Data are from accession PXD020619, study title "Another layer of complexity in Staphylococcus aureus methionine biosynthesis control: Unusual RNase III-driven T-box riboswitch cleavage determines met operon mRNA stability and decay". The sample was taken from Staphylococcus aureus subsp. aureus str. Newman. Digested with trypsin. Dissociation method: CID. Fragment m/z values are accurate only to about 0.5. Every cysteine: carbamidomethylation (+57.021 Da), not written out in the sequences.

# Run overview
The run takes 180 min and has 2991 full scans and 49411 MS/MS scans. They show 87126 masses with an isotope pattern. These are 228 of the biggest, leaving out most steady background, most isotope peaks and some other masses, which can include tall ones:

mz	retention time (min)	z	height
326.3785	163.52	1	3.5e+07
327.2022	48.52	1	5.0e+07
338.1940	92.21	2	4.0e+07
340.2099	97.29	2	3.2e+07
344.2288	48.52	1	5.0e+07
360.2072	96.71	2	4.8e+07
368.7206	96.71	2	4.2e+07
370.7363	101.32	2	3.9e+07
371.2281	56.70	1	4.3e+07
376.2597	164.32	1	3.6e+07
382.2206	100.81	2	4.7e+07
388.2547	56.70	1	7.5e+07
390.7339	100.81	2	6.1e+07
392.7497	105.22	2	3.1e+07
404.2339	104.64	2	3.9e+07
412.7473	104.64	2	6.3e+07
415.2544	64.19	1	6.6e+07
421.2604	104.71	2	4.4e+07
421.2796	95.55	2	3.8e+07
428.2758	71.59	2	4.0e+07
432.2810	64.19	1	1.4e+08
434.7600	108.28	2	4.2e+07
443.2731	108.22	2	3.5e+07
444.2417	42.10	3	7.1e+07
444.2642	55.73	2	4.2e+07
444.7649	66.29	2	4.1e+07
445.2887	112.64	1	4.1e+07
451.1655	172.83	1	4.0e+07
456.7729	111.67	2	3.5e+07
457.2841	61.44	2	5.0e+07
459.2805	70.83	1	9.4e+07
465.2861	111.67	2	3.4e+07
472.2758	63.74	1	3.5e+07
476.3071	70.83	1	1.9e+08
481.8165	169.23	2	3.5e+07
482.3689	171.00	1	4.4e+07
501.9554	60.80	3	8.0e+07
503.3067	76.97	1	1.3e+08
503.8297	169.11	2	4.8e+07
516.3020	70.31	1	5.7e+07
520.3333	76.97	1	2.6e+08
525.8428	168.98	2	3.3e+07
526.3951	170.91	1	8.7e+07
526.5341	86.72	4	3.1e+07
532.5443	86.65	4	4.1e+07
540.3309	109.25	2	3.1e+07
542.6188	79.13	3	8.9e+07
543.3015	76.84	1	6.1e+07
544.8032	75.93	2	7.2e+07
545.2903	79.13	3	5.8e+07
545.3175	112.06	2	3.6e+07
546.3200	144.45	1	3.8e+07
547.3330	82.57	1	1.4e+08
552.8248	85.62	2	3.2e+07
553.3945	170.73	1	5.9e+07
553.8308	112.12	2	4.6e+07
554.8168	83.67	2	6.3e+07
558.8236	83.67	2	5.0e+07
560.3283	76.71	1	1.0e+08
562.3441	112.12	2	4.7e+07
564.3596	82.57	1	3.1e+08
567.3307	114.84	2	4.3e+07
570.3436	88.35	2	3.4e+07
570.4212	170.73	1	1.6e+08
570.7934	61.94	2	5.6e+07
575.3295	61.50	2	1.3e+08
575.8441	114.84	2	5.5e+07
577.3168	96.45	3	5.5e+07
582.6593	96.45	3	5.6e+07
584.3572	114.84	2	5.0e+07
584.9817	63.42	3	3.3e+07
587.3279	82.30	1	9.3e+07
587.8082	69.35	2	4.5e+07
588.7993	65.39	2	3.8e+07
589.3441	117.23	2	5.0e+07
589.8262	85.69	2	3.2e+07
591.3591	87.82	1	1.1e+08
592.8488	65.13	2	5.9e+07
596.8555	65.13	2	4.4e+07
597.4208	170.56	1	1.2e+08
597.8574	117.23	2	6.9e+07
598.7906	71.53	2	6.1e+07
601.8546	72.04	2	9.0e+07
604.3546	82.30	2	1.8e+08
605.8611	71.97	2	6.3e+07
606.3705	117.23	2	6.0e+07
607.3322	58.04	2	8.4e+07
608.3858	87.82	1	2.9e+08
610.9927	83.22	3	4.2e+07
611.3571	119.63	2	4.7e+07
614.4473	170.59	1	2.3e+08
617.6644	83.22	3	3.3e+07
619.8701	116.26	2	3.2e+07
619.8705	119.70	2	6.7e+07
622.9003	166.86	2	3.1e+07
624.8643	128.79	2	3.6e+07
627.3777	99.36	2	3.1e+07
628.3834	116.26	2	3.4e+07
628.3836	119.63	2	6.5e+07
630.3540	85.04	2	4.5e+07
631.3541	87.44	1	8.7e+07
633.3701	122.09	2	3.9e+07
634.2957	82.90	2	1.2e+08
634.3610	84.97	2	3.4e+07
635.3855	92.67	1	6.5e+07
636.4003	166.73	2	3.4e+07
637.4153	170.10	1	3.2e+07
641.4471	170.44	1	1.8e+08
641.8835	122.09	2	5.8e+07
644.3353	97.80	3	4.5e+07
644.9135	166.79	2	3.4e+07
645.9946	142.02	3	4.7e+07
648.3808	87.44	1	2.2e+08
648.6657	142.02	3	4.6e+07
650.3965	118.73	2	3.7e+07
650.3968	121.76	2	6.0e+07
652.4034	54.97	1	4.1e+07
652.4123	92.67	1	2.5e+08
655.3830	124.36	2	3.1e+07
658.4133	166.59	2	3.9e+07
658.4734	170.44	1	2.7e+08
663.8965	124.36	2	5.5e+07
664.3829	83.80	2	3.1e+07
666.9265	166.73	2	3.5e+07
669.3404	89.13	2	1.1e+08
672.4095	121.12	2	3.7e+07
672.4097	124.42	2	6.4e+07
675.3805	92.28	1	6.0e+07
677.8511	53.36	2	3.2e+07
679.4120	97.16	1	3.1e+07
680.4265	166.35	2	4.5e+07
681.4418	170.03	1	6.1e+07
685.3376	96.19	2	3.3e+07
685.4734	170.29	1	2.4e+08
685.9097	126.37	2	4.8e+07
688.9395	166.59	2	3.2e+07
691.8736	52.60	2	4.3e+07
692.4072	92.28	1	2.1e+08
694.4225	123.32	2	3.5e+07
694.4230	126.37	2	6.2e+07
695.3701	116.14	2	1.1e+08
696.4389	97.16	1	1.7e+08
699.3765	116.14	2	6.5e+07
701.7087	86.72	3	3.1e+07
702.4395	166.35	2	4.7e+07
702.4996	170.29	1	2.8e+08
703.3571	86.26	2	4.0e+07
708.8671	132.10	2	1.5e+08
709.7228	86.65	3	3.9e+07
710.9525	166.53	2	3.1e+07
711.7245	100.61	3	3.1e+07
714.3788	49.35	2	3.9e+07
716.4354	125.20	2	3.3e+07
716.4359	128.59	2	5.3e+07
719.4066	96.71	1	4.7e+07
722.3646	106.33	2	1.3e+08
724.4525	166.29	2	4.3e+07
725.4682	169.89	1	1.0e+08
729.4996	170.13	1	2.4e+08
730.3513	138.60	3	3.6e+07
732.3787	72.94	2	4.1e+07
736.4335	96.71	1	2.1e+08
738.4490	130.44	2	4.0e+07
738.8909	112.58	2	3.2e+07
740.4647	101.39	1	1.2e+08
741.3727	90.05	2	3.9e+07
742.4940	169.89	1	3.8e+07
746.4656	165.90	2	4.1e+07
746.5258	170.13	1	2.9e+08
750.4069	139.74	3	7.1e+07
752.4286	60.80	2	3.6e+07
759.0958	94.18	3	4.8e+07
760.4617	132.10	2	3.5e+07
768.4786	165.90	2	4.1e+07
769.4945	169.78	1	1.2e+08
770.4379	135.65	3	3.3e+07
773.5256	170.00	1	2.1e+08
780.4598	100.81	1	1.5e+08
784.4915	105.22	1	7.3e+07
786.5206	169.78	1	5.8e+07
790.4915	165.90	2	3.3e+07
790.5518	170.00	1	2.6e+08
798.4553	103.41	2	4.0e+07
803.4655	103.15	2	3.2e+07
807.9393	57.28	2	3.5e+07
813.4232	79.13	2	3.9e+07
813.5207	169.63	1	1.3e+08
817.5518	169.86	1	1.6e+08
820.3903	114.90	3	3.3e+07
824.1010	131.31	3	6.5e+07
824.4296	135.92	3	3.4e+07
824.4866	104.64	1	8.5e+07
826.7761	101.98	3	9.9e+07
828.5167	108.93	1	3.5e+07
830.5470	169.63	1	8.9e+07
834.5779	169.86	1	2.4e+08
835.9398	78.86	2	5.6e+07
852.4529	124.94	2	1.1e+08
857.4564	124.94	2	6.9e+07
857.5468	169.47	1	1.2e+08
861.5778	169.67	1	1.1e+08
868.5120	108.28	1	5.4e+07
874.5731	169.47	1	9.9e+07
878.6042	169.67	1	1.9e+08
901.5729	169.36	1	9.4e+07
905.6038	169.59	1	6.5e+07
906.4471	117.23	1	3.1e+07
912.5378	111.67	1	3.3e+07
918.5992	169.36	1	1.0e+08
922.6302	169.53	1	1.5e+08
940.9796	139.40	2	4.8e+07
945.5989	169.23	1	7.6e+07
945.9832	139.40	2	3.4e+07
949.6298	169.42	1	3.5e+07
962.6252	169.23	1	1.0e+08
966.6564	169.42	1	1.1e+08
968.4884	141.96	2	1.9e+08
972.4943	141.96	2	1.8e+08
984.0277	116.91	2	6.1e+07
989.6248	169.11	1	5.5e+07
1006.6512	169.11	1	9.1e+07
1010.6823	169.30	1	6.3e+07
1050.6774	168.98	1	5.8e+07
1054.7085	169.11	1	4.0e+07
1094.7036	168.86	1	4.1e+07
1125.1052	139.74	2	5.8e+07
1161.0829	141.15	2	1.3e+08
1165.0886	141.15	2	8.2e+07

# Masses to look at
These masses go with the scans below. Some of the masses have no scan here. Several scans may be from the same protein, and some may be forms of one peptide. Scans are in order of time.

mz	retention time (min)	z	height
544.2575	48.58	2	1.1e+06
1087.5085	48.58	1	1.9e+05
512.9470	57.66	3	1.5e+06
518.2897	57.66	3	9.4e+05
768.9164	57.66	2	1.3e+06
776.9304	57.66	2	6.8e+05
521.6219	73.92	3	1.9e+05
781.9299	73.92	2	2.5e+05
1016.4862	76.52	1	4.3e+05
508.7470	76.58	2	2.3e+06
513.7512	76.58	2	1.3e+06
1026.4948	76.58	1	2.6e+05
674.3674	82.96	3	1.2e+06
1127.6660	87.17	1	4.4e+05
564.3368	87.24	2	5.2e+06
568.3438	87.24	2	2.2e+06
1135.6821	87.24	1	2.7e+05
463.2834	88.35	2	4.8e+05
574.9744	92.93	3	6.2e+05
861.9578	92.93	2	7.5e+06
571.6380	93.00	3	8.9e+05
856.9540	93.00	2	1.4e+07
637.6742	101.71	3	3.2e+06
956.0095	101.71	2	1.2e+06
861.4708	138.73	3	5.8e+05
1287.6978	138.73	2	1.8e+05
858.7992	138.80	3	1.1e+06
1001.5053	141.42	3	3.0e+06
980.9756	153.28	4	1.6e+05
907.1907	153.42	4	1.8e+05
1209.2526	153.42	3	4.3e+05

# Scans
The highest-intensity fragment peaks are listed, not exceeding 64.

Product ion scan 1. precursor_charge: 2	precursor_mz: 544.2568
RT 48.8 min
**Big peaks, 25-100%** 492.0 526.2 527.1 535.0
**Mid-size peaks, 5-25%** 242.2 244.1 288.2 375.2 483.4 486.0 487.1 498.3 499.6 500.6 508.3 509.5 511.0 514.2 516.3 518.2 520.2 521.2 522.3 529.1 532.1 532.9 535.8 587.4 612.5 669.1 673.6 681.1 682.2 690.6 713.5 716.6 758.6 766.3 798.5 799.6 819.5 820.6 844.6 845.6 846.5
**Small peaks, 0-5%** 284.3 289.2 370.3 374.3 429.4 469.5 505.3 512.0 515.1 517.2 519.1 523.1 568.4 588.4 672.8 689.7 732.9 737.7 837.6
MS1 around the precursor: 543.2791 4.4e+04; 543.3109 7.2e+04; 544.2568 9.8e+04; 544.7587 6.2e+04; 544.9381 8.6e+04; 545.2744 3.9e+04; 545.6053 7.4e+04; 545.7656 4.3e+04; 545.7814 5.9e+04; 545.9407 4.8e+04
Interpreted peaks:
370.3  y3+
483.4  y4+
612.5  y5+
713.5  y6+
844.6  y7+
244.1  b2+
375.2  b3+
587.4  b5-H2O+
535.0  precursor-H2O++
845.6  y7+ M+1
Candidates:
- NEMTELANR[+10.0083], 99%
Protein: Phosphoenolpyruvate-protein phosphotransferase (ptsI, P51183)

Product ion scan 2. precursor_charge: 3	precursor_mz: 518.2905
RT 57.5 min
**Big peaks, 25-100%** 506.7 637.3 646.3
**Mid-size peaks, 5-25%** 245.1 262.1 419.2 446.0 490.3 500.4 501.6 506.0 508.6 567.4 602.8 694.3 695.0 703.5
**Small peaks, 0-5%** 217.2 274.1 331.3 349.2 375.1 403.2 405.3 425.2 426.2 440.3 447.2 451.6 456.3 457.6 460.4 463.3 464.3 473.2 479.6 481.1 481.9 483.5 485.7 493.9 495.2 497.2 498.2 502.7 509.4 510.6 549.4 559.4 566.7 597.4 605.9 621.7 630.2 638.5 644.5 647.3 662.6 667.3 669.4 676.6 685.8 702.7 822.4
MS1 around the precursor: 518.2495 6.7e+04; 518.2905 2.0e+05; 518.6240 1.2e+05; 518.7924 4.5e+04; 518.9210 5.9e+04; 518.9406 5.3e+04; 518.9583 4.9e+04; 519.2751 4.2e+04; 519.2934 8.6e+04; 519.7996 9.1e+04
Interpreted peaks:
498.2  y4+
597.4  y5+
567.4  y10++
602.8  y11++
646.3  y12++
703.5  y13++
262.1  b2+
637.3  y12-H2O++
245.1  b2-NH3+
403.2  b4-NH3+
Candidates:
- FNSAIEASK[+8.0142]VELTK[+8.0142], 99%
Protein: Phosphoenolpyruvate-protein phosphotransferase (ptsI, P51183)

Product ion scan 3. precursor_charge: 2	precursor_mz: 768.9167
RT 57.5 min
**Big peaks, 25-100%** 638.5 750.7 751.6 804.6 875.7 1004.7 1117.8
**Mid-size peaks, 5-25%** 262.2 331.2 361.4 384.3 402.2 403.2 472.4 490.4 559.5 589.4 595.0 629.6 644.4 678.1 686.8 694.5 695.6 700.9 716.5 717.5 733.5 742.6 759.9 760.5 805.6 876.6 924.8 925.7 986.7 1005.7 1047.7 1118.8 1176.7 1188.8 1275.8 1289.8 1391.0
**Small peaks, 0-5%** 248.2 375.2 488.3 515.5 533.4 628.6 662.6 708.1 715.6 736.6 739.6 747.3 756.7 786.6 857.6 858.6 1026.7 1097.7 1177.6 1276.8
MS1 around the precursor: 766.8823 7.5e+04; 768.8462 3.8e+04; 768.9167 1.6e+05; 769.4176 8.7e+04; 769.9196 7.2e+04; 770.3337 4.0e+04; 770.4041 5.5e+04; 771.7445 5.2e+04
Compared with scan 2, this peptide measures about 16.03 Da lighter. Recurring here: that scan's b2+. Moved by the same mass, divided by the ion's charge: scan 2's y10++ to 559.5, y11++ to 595.0, y12++ to 638.5, y13++ to 695.6.
Interpreted peaks:
248.2  y2+
361.4  y3+
490.4  y4+
589.4  y5+
717.5  y6+
804.6  y7+
875.7  y8+
1004.7  y9+
1117.8  y10+
559.5  y10++
1188.8  y11+
595.0  y11++
1275.8  y12+
638.5  y12++
695.6  y13++
262.2  b2+
533.4  b5+
733.5  b7+
1047.7  b10+
1176.7  b11+
1289.8  b12+
472.4  y4-H2O+
786.6  y7-H2O+
857.6  y8-H2O+
858.6  y8-NH3+
986.7  y9-H2O+
629.6  y12-H2O++
331.2  b3-H2O+
402.2  b4-H2O+
515.5  b5-H2O+
644.4  b6-H2O+
715.6  b7-H2O+
716.5  b7-NH3+
759.9  precursor-H2O++
805.6  y7+ M+1
876.6  y8+ M+1
1005.7  y9+ M+1
1118.8  y10+ M+1
1177.6  b11+ M+1
1276.8  y12+ M+1
Candidates:
- FNSAIEASKVELTK, 99%
Protein: Phosphoenolpyruvate-protein phosphotransferase (ptsI, P51183)

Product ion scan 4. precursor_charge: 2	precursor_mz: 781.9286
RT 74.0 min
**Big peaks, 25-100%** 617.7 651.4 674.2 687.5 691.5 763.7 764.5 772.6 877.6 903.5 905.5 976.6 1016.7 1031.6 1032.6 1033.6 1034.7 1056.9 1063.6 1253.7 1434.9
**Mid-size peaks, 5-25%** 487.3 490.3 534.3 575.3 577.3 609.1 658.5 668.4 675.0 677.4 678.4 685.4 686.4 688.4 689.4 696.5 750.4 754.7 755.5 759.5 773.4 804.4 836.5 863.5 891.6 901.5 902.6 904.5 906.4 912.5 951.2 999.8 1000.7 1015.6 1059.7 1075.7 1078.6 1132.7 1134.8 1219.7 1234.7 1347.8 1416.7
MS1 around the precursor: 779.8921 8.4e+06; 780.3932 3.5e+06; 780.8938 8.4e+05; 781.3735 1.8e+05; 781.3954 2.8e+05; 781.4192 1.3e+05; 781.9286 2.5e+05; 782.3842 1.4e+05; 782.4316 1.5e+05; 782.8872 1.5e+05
Interpreted peaks:
651.4  y5+
764.5  y6+
877.6  y7+
976.6  y8+
1063.6  y9+
1134.8  y10+
1434.9  y13+
686.4  b7+
912.5  b9+
1253.7  b12+
1416.7  b13+
668.4  b7-H2O+
772.6  precursor-H2O++
Candidates:
- KDANASVILNNLYK, 99%
Protein: DNA gyrase subunit A (gyrA, P20831)

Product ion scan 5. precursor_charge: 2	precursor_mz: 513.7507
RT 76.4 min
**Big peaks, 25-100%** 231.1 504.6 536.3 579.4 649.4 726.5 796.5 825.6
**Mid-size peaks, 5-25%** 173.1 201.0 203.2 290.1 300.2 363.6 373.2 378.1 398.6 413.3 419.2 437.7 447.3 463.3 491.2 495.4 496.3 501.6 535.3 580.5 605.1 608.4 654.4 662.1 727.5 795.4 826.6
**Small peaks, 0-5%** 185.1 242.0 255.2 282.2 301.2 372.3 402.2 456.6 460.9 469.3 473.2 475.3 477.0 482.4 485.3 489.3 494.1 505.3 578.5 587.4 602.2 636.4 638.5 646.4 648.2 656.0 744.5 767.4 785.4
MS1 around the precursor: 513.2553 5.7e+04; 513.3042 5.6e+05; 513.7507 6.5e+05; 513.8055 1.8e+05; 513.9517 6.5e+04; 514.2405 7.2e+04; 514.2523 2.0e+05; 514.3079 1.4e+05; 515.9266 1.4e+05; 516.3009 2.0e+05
Interpreted peaks:
185.1  y1+
373.2  y3+
536.3  y4+
649.4  y5+
796.5  y6+
398.6  y6++
231.1  b2+
378.1  b3+
491.2  b4+
654.4  b5+
785.4  b6+
473.2  b4-H2O+
636.4  b5-H2O+
767.4  b6-H2O+
203.2  a2+
504.6  precursor-H2O++
Candidates:
- TEFLYMGR[+10.0083], 99%
Protein: Phosphoenolpyruvate-protein phosphotransferase (ptsI, P51183)

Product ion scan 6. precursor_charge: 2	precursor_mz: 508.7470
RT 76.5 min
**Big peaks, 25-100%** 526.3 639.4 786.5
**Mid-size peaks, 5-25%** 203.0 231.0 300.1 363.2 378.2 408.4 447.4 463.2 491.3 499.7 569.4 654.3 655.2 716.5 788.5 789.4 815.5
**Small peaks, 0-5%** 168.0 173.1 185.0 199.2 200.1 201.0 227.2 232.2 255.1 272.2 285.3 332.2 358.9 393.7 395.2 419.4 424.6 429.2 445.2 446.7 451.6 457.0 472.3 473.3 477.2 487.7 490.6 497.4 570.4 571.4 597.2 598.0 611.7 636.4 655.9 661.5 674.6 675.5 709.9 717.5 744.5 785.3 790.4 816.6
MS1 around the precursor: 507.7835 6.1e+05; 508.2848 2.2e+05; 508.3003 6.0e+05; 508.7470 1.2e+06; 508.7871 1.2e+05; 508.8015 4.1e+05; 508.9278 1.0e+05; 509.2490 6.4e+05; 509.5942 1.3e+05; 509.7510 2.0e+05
Against scan 5, the neutral mass is about 10.01 Da lighter. The peaks in common include scan 5's b2+, b3+, b4+, b5+ and b6+. Shifted by that mass, divided by the ion's charge: scan 5's y3+ to 363.2, y4+ to 526.3, y5+ to 639.4, y6+ to 786.5, y6++ to 393.7.
Interpreted peaks:
232.2  y2+
363.2  y3+
526.3  y4+
639.4  y5+
786.5  y6+
393.7  y6++
231.0  b2+
378.2  b3+
491.3  b4+
654.3  b5+
785.3  b6+
473.3  b4-H2O+
636.4  b5-H2O+
203.0  a2+
499.7  precursor-H2O++
Candidates:
- TEFLYMGR, 99%
Protein: Phosphoenolpyruvate-protein phosphotransferase (ptsI, P51183)

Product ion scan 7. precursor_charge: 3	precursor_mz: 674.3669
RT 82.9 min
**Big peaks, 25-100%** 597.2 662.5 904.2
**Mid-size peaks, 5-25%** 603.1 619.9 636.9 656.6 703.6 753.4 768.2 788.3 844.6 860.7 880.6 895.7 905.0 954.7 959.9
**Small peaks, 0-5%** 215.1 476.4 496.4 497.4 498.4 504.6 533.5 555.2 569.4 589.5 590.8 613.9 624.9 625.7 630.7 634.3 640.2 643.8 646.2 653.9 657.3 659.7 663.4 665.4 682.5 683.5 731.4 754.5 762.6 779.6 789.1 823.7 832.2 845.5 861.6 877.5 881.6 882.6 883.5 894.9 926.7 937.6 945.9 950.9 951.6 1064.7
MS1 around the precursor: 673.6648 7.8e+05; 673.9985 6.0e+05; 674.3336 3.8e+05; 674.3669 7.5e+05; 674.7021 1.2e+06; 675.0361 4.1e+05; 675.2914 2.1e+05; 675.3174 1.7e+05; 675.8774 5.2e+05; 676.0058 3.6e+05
Interpreted peaks:
569.4  y5+
951.6  y9+
476.4  y9++
1064.7  y10+
589.5  y11++
703.6  y13++
768.2  y14++
832.2  y15++
860.7  y16++
904.2  y17++
603.1  y17+++
954.7  y18++
215.1  b2+
844.6  b8+
762.6  b15++
597.2  y17-H2O+++
845.5  b8+ M+1
Candidates:
- LTSGQEDILIGTSHASLIR[+10.0083], 99%
Protein: DNA gyrase subunit A (gyrA, P20831)

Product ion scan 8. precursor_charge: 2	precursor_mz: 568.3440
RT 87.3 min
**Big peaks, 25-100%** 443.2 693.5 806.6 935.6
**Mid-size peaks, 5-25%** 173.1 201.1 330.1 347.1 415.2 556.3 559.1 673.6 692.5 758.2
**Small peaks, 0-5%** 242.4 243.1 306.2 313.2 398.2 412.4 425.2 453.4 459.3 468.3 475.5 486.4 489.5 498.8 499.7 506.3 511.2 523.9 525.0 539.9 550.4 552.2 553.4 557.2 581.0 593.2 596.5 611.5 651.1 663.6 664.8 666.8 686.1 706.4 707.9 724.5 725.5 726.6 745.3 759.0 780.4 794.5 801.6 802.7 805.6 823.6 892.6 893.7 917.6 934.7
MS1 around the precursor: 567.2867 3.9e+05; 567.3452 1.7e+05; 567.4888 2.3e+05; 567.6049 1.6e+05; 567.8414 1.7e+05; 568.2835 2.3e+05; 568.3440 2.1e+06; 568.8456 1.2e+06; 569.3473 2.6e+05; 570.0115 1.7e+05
Interpreted peaks:
313.2  y3+
412.4  y4+
693.5  y7+
806.6  y8+
935.6  y9+
468.3  y9++
201.1  b2+
330.1  b3+
443.2  b4+
823.6  b8+
425.2  b4-H2O+
805.6  b8-H2O+
173.1  a2+
415.2  a4+
559.1  precursor-H2O++
Candidates:
- SLEIPAIVGTK[+8.0142], 99%
Protein: Phosphoenolpyruvate-protein phosphotransferase (ptsI, P51183)

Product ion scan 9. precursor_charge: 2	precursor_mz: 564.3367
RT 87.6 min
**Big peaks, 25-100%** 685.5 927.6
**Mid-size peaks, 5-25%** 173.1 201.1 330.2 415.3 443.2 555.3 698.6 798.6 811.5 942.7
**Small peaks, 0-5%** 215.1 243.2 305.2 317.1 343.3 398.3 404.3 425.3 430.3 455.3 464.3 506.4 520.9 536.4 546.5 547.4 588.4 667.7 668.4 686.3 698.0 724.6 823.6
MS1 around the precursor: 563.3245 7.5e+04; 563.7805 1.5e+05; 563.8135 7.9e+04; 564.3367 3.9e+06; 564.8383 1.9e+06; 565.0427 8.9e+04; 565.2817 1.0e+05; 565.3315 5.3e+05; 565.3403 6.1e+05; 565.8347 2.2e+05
Compared with scan 8, the neutral mass is about 8.01 Da lighter. The peaks in common include scan 8's b2+, b3+, b4+ and b8+. Shifted by that mass: that scan's y3+ to 305.2, y4+ to 404.3, y7+ to 685.5, y8+ to 798.6, y9+ to 927.6.
Interpreted peaks:
305.2  y3+
404.3  y4+
588.4  y6+
685.5  y7+
343.3  y7++
798.6  y8+
927.6  y9+
464.3  y9++
201.1  b2+
330.2  b3+
443.2  b4+
823.6  b8+
455.3  y9-H2O++
425.3  b4-H2O+
173.1  a2+
415.3  a4+
686.3  y7+ M+1
Candidates:
- SLEIPAIVGTK, 99%
Protein: Phosphoenolpyruvate-protein phosphotransferase (ptsI, P51183)

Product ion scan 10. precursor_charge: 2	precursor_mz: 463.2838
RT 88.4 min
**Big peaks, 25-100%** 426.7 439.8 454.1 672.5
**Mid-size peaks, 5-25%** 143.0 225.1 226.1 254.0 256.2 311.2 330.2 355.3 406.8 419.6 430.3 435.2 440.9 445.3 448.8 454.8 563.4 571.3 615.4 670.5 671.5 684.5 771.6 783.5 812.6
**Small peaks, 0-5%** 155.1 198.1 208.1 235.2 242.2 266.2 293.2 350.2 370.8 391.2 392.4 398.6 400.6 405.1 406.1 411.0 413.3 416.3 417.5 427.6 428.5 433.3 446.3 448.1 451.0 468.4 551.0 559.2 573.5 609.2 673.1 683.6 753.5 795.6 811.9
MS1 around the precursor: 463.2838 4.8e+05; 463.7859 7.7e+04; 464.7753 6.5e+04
Interpreted peaks:
155.1  y1+
254.0  y2+
355.3  y3+
426.7  y4+
670.5  y6+
812.6  y8+
406.8  y8++
256.2  b3+
571.3  b6+
672.5  b7+
771.6  b8+
795.6  y8-NH3+
753.5  b8-H2O+
454.1  precursor-H2O++
427.6  y4+ M+1
Candidates:
- IAAMLATVK[+8.0142], 95%
Protein: Putative long chain fatty acid-CoA ligase VraA (NWMN_0123, A0A0H3K687)

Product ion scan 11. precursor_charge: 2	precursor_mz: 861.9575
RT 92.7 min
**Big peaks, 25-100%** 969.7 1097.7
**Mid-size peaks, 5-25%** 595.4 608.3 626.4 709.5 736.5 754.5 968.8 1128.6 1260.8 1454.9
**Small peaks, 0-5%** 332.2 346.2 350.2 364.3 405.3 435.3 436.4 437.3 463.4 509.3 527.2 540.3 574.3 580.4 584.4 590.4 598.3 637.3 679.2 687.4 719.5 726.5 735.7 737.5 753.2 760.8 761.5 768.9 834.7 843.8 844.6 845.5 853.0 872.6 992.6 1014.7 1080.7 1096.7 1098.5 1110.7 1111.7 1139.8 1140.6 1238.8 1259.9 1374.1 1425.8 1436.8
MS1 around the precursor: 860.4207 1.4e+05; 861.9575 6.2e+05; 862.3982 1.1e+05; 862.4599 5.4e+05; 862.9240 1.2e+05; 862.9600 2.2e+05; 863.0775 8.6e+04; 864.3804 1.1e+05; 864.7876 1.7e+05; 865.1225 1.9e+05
Interpreted peaks:
595.4  y5+
709.5  y6+
969.7  y8+
1097.7  y9+
1260.8  y10+
768.9  y12++
463.4  b4+
626.4  b5+
754.5  b6+
1014.7  b8+
1128.6  b9+
1425.8  b12+
540.3  y9-H2O++
332.2  b3-H2O+
608.3  b5-H2O+
736.5  b6-H2O+
598.3  a5+
853.0  precursor-H2O++
1098.5  y9+ M+1
Candidates:
- VSYLYQPYNPSILR[+10.0083], 99%
Protein: Phosphoenolpyruvate-protein phosphotransferase (ptsI, P51183)

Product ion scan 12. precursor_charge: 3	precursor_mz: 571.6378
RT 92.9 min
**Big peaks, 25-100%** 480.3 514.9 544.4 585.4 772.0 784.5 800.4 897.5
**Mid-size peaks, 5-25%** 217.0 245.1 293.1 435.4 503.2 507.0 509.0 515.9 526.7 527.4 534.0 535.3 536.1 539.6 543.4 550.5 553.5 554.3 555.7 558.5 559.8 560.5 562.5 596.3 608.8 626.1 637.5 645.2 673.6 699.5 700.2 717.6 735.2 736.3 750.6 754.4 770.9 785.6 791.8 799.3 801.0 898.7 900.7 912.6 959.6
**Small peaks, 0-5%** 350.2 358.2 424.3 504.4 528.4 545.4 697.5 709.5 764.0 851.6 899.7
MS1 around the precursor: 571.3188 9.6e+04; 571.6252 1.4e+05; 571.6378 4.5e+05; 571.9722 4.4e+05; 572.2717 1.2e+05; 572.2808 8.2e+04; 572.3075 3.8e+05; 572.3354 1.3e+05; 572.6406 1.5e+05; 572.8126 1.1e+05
Against scan 11, this peptide measures about 10.01 Da lighter. The peaks in common include scan 11's b6+. Moved by the same mass, divided by the ion's charge: scan 11's y5+ to 585.4, y6+ to 699.5, y8+ to 959.6, y12++ to 764.0.
Interpreted peaks:
585.4  y5+
699.5  y6+
959.6  y8+
480.3  y8++
544.4  y9++
764.0  y12++
350.2  b3+
754.4  b6+
851.6  b7+
626.1  y10++ or b5+
Candidates:
- VSYLYQPYNPSILR, 99%
Protein: Phosphoenolpyruvate-protein phosphotransferase (ptsI, P51183)

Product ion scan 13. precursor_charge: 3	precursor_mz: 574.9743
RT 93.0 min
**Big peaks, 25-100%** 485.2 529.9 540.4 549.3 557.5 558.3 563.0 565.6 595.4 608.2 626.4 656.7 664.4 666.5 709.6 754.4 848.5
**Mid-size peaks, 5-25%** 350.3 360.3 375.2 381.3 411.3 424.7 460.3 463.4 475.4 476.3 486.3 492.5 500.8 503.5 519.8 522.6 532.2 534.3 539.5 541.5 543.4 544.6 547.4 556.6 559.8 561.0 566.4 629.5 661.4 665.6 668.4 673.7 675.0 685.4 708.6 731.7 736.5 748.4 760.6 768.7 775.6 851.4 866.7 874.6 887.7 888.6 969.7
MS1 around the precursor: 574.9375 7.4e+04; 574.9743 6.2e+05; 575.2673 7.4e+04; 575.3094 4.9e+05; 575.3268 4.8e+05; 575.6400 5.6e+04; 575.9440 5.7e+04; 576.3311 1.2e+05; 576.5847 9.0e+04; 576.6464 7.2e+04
Same neutral mass as scan 11, in a different charge state and at about the same time. Shared peaks include that scan's b4+, b5+, b6+, y5+, y6+ and y8+.
Interpreted peaks:
411.3  y3+
595.4  y5+
709.6  y6+
969.7  y8+
485.2  y8++
549.3  y9++
350.3  b3+
463.4  b4+
626.4  b5+
754.4  b6+
851.4  b7+
736.5  b6-H2O+
Candidates:
- VSYLYQPYNPSILR[+10.0083], 99%
Protein: Phosphoenolpyruvate-protein phosphotransferase (ptsI, P51183)

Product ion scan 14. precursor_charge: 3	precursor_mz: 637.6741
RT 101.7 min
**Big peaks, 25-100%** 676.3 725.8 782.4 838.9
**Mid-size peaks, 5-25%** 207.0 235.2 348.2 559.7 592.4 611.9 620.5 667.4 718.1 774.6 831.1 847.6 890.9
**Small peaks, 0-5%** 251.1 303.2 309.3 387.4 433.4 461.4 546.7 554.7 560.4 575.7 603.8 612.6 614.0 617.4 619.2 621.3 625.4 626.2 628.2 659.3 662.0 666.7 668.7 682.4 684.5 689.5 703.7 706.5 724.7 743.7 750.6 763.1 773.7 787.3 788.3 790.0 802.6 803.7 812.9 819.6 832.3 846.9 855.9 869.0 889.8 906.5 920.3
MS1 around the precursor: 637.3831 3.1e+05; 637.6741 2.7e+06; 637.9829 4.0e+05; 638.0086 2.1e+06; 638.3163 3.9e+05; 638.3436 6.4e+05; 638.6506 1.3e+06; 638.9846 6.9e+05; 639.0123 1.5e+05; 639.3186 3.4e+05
Interpreted peaks:
611.9  y10++
676.3  y11++
725.8  y12++
782.4  y13++
838.9  y14++
559.7  y14+++
235.2  b2+
348.2  b3+
461.4  b4+
667.4  y11-H2O++
207.0  a2+
Candidates:
- AYLLVEPDLTFDK[+8.0142]NEK[+8.0142], 90%
Protein: Phosphoenolpyruvate-protein phosphotransferase (ptsI, P51183)

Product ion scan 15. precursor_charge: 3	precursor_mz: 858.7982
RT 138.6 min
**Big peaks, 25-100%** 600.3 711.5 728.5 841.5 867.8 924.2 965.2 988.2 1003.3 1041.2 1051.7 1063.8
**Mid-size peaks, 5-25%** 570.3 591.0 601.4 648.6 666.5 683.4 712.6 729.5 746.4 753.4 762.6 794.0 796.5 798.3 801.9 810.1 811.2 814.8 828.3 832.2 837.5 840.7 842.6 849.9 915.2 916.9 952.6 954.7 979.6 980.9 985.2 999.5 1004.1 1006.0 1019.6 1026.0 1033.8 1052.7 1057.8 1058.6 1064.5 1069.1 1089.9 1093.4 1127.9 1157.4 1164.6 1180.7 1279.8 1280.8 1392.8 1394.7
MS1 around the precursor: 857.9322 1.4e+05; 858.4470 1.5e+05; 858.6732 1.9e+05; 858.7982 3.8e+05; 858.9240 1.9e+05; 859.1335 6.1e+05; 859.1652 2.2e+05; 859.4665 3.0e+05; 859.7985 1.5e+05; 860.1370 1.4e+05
Interpreted peaks:
600.3  y5+
728.5  y6+
841.5  y7+
954.7  y8+
1180.7  y10+
591.0  y10++
648.6  y11++
762.6  y13++
952.6  b9+
1051.7  b10+
1164.6  b11+
1279.8  b12+
1394.7  b13+
746.4  b14++
811.2  b15++
867.8  b16++
924.2  b17++
988.2  b18++
1093.4  b20++
1157.4  b21++
1392.8  y12-H2O+
801.9  b15-H2O++
915.2  b17-H2O++
601.4  y5+ M+1
729.5  y6+ M+1
842.6  y7+ M+1
1052.7  b10+ M+1
1280.8  b12+ M+1
Candidates:
- AAIFDAHLLVLDDPELIQPIQDK, 99%
Protein: Phosphoenolpyruvate-protein phosphotransferase (ptsI, P51183)

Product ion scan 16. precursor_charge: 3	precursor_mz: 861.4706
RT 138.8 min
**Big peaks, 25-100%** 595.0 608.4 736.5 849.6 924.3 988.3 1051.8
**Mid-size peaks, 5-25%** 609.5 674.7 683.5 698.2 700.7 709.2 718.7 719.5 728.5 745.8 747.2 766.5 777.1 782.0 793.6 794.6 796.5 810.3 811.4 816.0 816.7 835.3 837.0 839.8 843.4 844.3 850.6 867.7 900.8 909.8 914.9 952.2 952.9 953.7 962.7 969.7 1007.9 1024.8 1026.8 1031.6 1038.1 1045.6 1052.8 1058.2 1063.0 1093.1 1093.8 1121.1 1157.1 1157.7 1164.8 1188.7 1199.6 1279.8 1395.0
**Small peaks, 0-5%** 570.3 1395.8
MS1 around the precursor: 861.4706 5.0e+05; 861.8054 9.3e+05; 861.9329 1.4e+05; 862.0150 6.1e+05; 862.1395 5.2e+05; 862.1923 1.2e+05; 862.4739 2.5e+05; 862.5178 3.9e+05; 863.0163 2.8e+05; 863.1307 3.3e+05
Relative to scan 15, this peptide measures about 8.02 Da heavier. The peaks in common include that scan's b12+, b13+, b15++, b16++, b17++, b18++, b20++ and b21++. Moved by the same mass: that scan's y5+ to 608.4, y6+ to 736.5, y7+ to 849.6, y8+ to 962.7, y10+ to 1188.7.
Interpreted peaks:
608.4  y5+
736.5  y6+
849.6  y7+
962.7  y8+
1188.7  y10+
595.0  y10++
766.5  y13++
816.0  y14++
952.9  b9+
1051.8  b10+
1164.8  b11+
1279.8  b12+
1395.0  b13+
698.2  b13++
811.4  b15++
867.7  b16++
924.3  b17++
988.3  b18++
1093.1  b20++
1157.1  b21++
719.5  y6-NH3+
609.5  y5+ M+1
850.6  y7+ M+1
953.7  b9+ M+1
1052.8  b10+ M+1
1395.8  b13+ M+1
Candidates:
- AAIFDAHLLVLDDPELIQPIQDK[+8.0142], 99%
Protein: Phosphoenolpyruvate-protein phosphotransferase (ptsI, P51183)

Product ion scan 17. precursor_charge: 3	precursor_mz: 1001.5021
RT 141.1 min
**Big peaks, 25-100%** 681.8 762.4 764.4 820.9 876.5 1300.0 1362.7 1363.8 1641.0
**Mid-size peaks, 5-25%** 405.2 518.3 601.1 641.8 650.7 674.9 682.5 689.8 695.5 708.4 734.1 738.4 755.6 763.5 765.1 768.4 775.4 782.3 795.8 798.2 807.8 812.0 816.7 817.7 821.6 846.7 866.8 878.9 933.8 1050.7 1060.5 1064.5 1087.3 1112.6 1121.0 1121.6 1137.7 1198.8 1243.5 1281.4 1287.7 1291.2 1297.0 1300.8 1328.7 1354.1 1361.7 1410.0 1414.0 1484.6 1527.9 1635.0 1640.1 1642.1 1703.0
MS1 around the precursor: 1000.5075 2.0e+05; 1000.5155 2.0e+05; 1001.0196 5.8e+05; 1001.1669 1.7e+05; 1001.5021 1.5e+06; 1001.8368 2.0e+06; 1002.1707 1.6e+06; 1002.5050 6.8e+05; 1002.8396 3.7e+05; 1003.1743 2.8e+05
Interpreted peaks:
405.2  y3+
518.3  y4+
762.4  y6+
876.5  y7+
1362.7  y11+
681.8  y11++
738.4  y12++
795.8  y13++
1703.0  y14+
1050.7  b10+
1137.7  b11+
1527.9  b14+
764.4  b14++
1641.0  b15+
820.9  b15++
1064.5  b19++
1121.0  b20++
1300.0  b23++
1410.0  b25++
755.6  b14-H2O++
812.0  b15-H2O++
933.8  y15++ or b17++
763.5  y6+ M+1
1363.8  y11+ M+1
1642.1  b15+ M+1
Candidates:
- TLDIGGDK[+8.0142]ELSYLNLPEEMNPFLGYR[+10.0083], 90%
Protein: Phosphoenolpyruvate-protein phosphotransferase (ptsI, P51183)

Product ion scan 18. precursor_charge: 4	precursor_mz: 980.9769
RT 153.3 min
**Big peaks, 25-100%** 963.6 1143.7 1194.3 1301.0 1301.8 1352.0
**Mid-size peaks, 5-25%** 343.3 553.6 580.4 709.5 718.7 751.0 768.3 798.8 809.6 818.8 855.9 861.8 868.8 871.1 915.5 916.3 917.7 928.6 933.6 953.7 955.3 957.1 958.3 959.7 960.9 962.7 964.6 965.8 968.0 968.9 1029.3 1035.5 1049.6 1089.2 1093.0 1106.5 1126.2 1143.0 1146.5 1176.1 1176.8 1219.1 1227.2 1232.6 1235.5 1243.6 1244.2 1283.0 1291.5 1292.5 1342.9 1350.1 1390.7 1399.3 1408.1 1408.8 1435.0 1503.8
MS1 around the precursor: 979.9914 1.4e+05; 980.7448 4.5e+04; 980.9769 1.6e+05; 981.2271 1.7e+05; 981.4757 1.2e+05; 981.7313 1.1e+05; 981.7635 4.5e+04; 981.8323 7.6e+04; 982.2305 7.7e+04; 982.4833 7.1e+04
Interpreted peaks:
798.8  y12++
1029.3  y16++
1093.0  y17++
1194.3  y19++
1243.6  y20++
1352.0  y22++
1408.1  y23++
1035.5  b10+
718.7  b14++
868.8  b17++
1399.3  y23-H2O++
1106.5  b11+ or b21++
1143.7  y18++ or y30+++
1301.0  y21++ or b24++
Candidates:
- IK[+8.0142]NENANAATALTDVTTQFVTIFESMDNEYMK[+8.0142]ER[+10.0083], 90%
Protein: Phosphoenolpyruvate-protein phosphotransferase (ptsI, P51183)

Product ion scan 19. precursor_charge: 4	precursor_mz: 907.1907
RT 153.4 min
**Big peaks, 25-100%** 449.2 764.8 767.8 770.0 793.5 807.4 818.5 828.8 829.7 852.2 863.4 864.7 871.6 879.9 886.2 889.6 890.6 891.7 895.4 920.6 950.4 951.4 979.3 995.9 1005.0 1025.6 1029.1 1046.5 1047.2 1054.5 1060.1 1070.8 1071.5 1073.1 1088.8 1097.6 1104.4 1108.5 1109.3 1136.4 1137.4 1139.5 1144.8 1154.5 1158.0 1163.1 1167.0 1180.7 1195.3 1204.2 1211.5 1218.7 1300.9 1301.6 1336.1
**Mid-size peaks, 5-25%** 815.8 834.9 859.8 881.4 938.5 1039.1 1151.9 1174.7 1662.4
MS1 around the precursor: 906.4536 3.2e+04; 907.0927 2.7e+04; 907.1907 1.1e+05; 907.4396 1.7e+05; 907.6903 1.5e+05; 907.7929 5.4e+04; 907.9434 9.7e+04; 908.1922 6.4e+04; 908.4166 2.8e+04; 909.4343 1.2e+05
Compared with scan 18, the neutral mass is about 295.14 Da lighter. Moved by the same mass, divided by the ion's charge: that scan's y16++ to 881.4 (y14++ here), y19++ to 1046.5 (y17++ here), y22++ to 1204.2 (y20++ here).
Interpreted peaks:
449.2  y3+
807.4  y6+
938.5  y7+
1025.6  y8+
1154.5  y9+
1301.6  y10+
881.4  y14++
995.9  y16++
1046.5  y17++
1204.2  y20++
863.4  b8+
767.8  b15++
818.5  b16++
1163.1  b22++
1195.3  y20-H2O++
Candidates:
- IK[+8.0142]NENANAATALTDVTTQFVTIFESMDNEYMK[+8.0142], 90%
Protein: Phosphoenolpyruvate-protein phosphotransferase (ptsI, P51183)

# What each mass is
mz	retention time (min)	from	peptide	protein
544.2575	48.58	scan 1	NEMTELANR[+10.0083]	ptsI
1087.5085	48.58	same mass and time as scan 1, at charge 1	NEMTELANR[+10.0083]	ptsI
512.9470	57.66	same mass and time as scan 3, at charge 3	FNSAIEASKVELTK	ptsI
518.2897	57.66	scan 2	FNSAIEASK[+8.0142]VELTK[+8.0142]	ptsI
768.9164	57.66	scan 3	FNSAIEASKVELTK	ptsI
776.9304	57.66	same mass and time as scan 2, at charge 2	FNSAIEASK[+8.0142]VELTK[+8.0142]	ptsI
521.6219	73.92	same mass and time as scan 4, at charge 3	KDANASVILNNLYK	gyrA
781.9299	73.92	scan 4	KDANASVILNNLYK	gyrA
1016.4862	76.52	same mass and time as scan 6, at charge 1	TEFLYMGR	ptsI
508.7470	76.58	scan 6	TEFLYMGR	ptsI
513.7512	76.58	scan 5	TEFLYMGR[+10.0083]	ptsI
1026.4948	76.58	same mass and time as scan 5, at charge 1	TEFLYMGR[+10.0083]	ptsI
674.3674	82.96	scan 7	LTSGQEDILIGTSHASLIR[+10.0083]	gyrA
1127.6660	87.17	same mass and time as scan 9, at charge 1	SLEIPAIVGTK	ptsI
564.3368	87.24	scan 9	SLEIPAIVGTK	ptsI
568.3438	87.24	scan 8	SLEIPAIVGTK[+8.0142]	ptsI
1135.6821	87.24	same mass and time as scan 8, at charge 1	SLEIPAIVGTK[+8.0142]	ptsI
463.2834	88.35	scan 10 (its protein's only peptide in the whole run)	IAAMLATVK[+8.0142]	Putative long chain fatty acid-CoA ligase VraA (A0A0H3K687) (rests on one peptide)
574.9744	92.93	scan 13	VSYLYQPYNPSILR[+10.0083]	ptsI
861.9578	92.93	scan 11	VSYLYQPYNPSILR[+10.0083]	ptsI
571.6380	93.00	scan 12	VSYLYQPYNPSILR	ptsI
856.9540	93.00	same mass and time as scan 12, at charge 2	VSYLYQPYNPSILR	ptsI
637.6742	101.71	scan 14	AYLLVEPDLTFDK[+8.0142]NEK[+8.0142]	ptsI
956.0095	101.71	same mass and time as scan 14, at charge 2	AYLLVEPDLTFDK[+8.0142]NEK[+8.0142]	ptsI
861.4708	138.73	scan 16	AAIFDAHLLVLDDPELIQPIQDK[+8.0142]	ptsI
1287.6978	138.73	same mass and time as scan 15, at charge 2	AAIFDAHLLVLDDPELIQPIQDK	ptsI
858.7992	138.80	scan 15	AAIFDAHLLVLDDPELIQPIQDK	ptsI
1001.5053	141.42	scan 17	TLDIGGDK[+8.0142]ELSYLNLPEEMNPFLGYR[+10.0083]	ptsI
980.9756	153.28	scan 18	IK[+8.0142]NENANAATALTDVTTQFVTIFESMDNEYMK[+8.0142]ER[+10.0083]	ptsI
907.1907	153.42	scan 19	IK[+8.0142]NENANAATALTDVTTQFVTIFESMDNEYMK[+8.0142]	ptsI
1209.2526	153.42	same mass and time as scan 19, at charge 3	IK[+8.0142]NENANAATALTDVTTQFVTIFESMDNEYMK[+8.0142]	ptsI

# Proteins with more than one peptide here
- Scans 1, 2, 3, 5, 6, 8, 9, 11, 12, 13, 14, 15, 16, 17, 18 and 19: 10 peptides of Phosphoenolpyruvate-protein phosphotransferase (ptsI, P51183). These scans cover residues 19-34, 45-58, 72-128, 198-208, 299-306, 335-360, 472-485 and 545-553 of its 572 residues.
- Scans 4 and 7: 2 peptides of DNA gyrase subunit A (gyrA, P20831). These scans cover residues 310-323 and 656-674 of its 889 residues.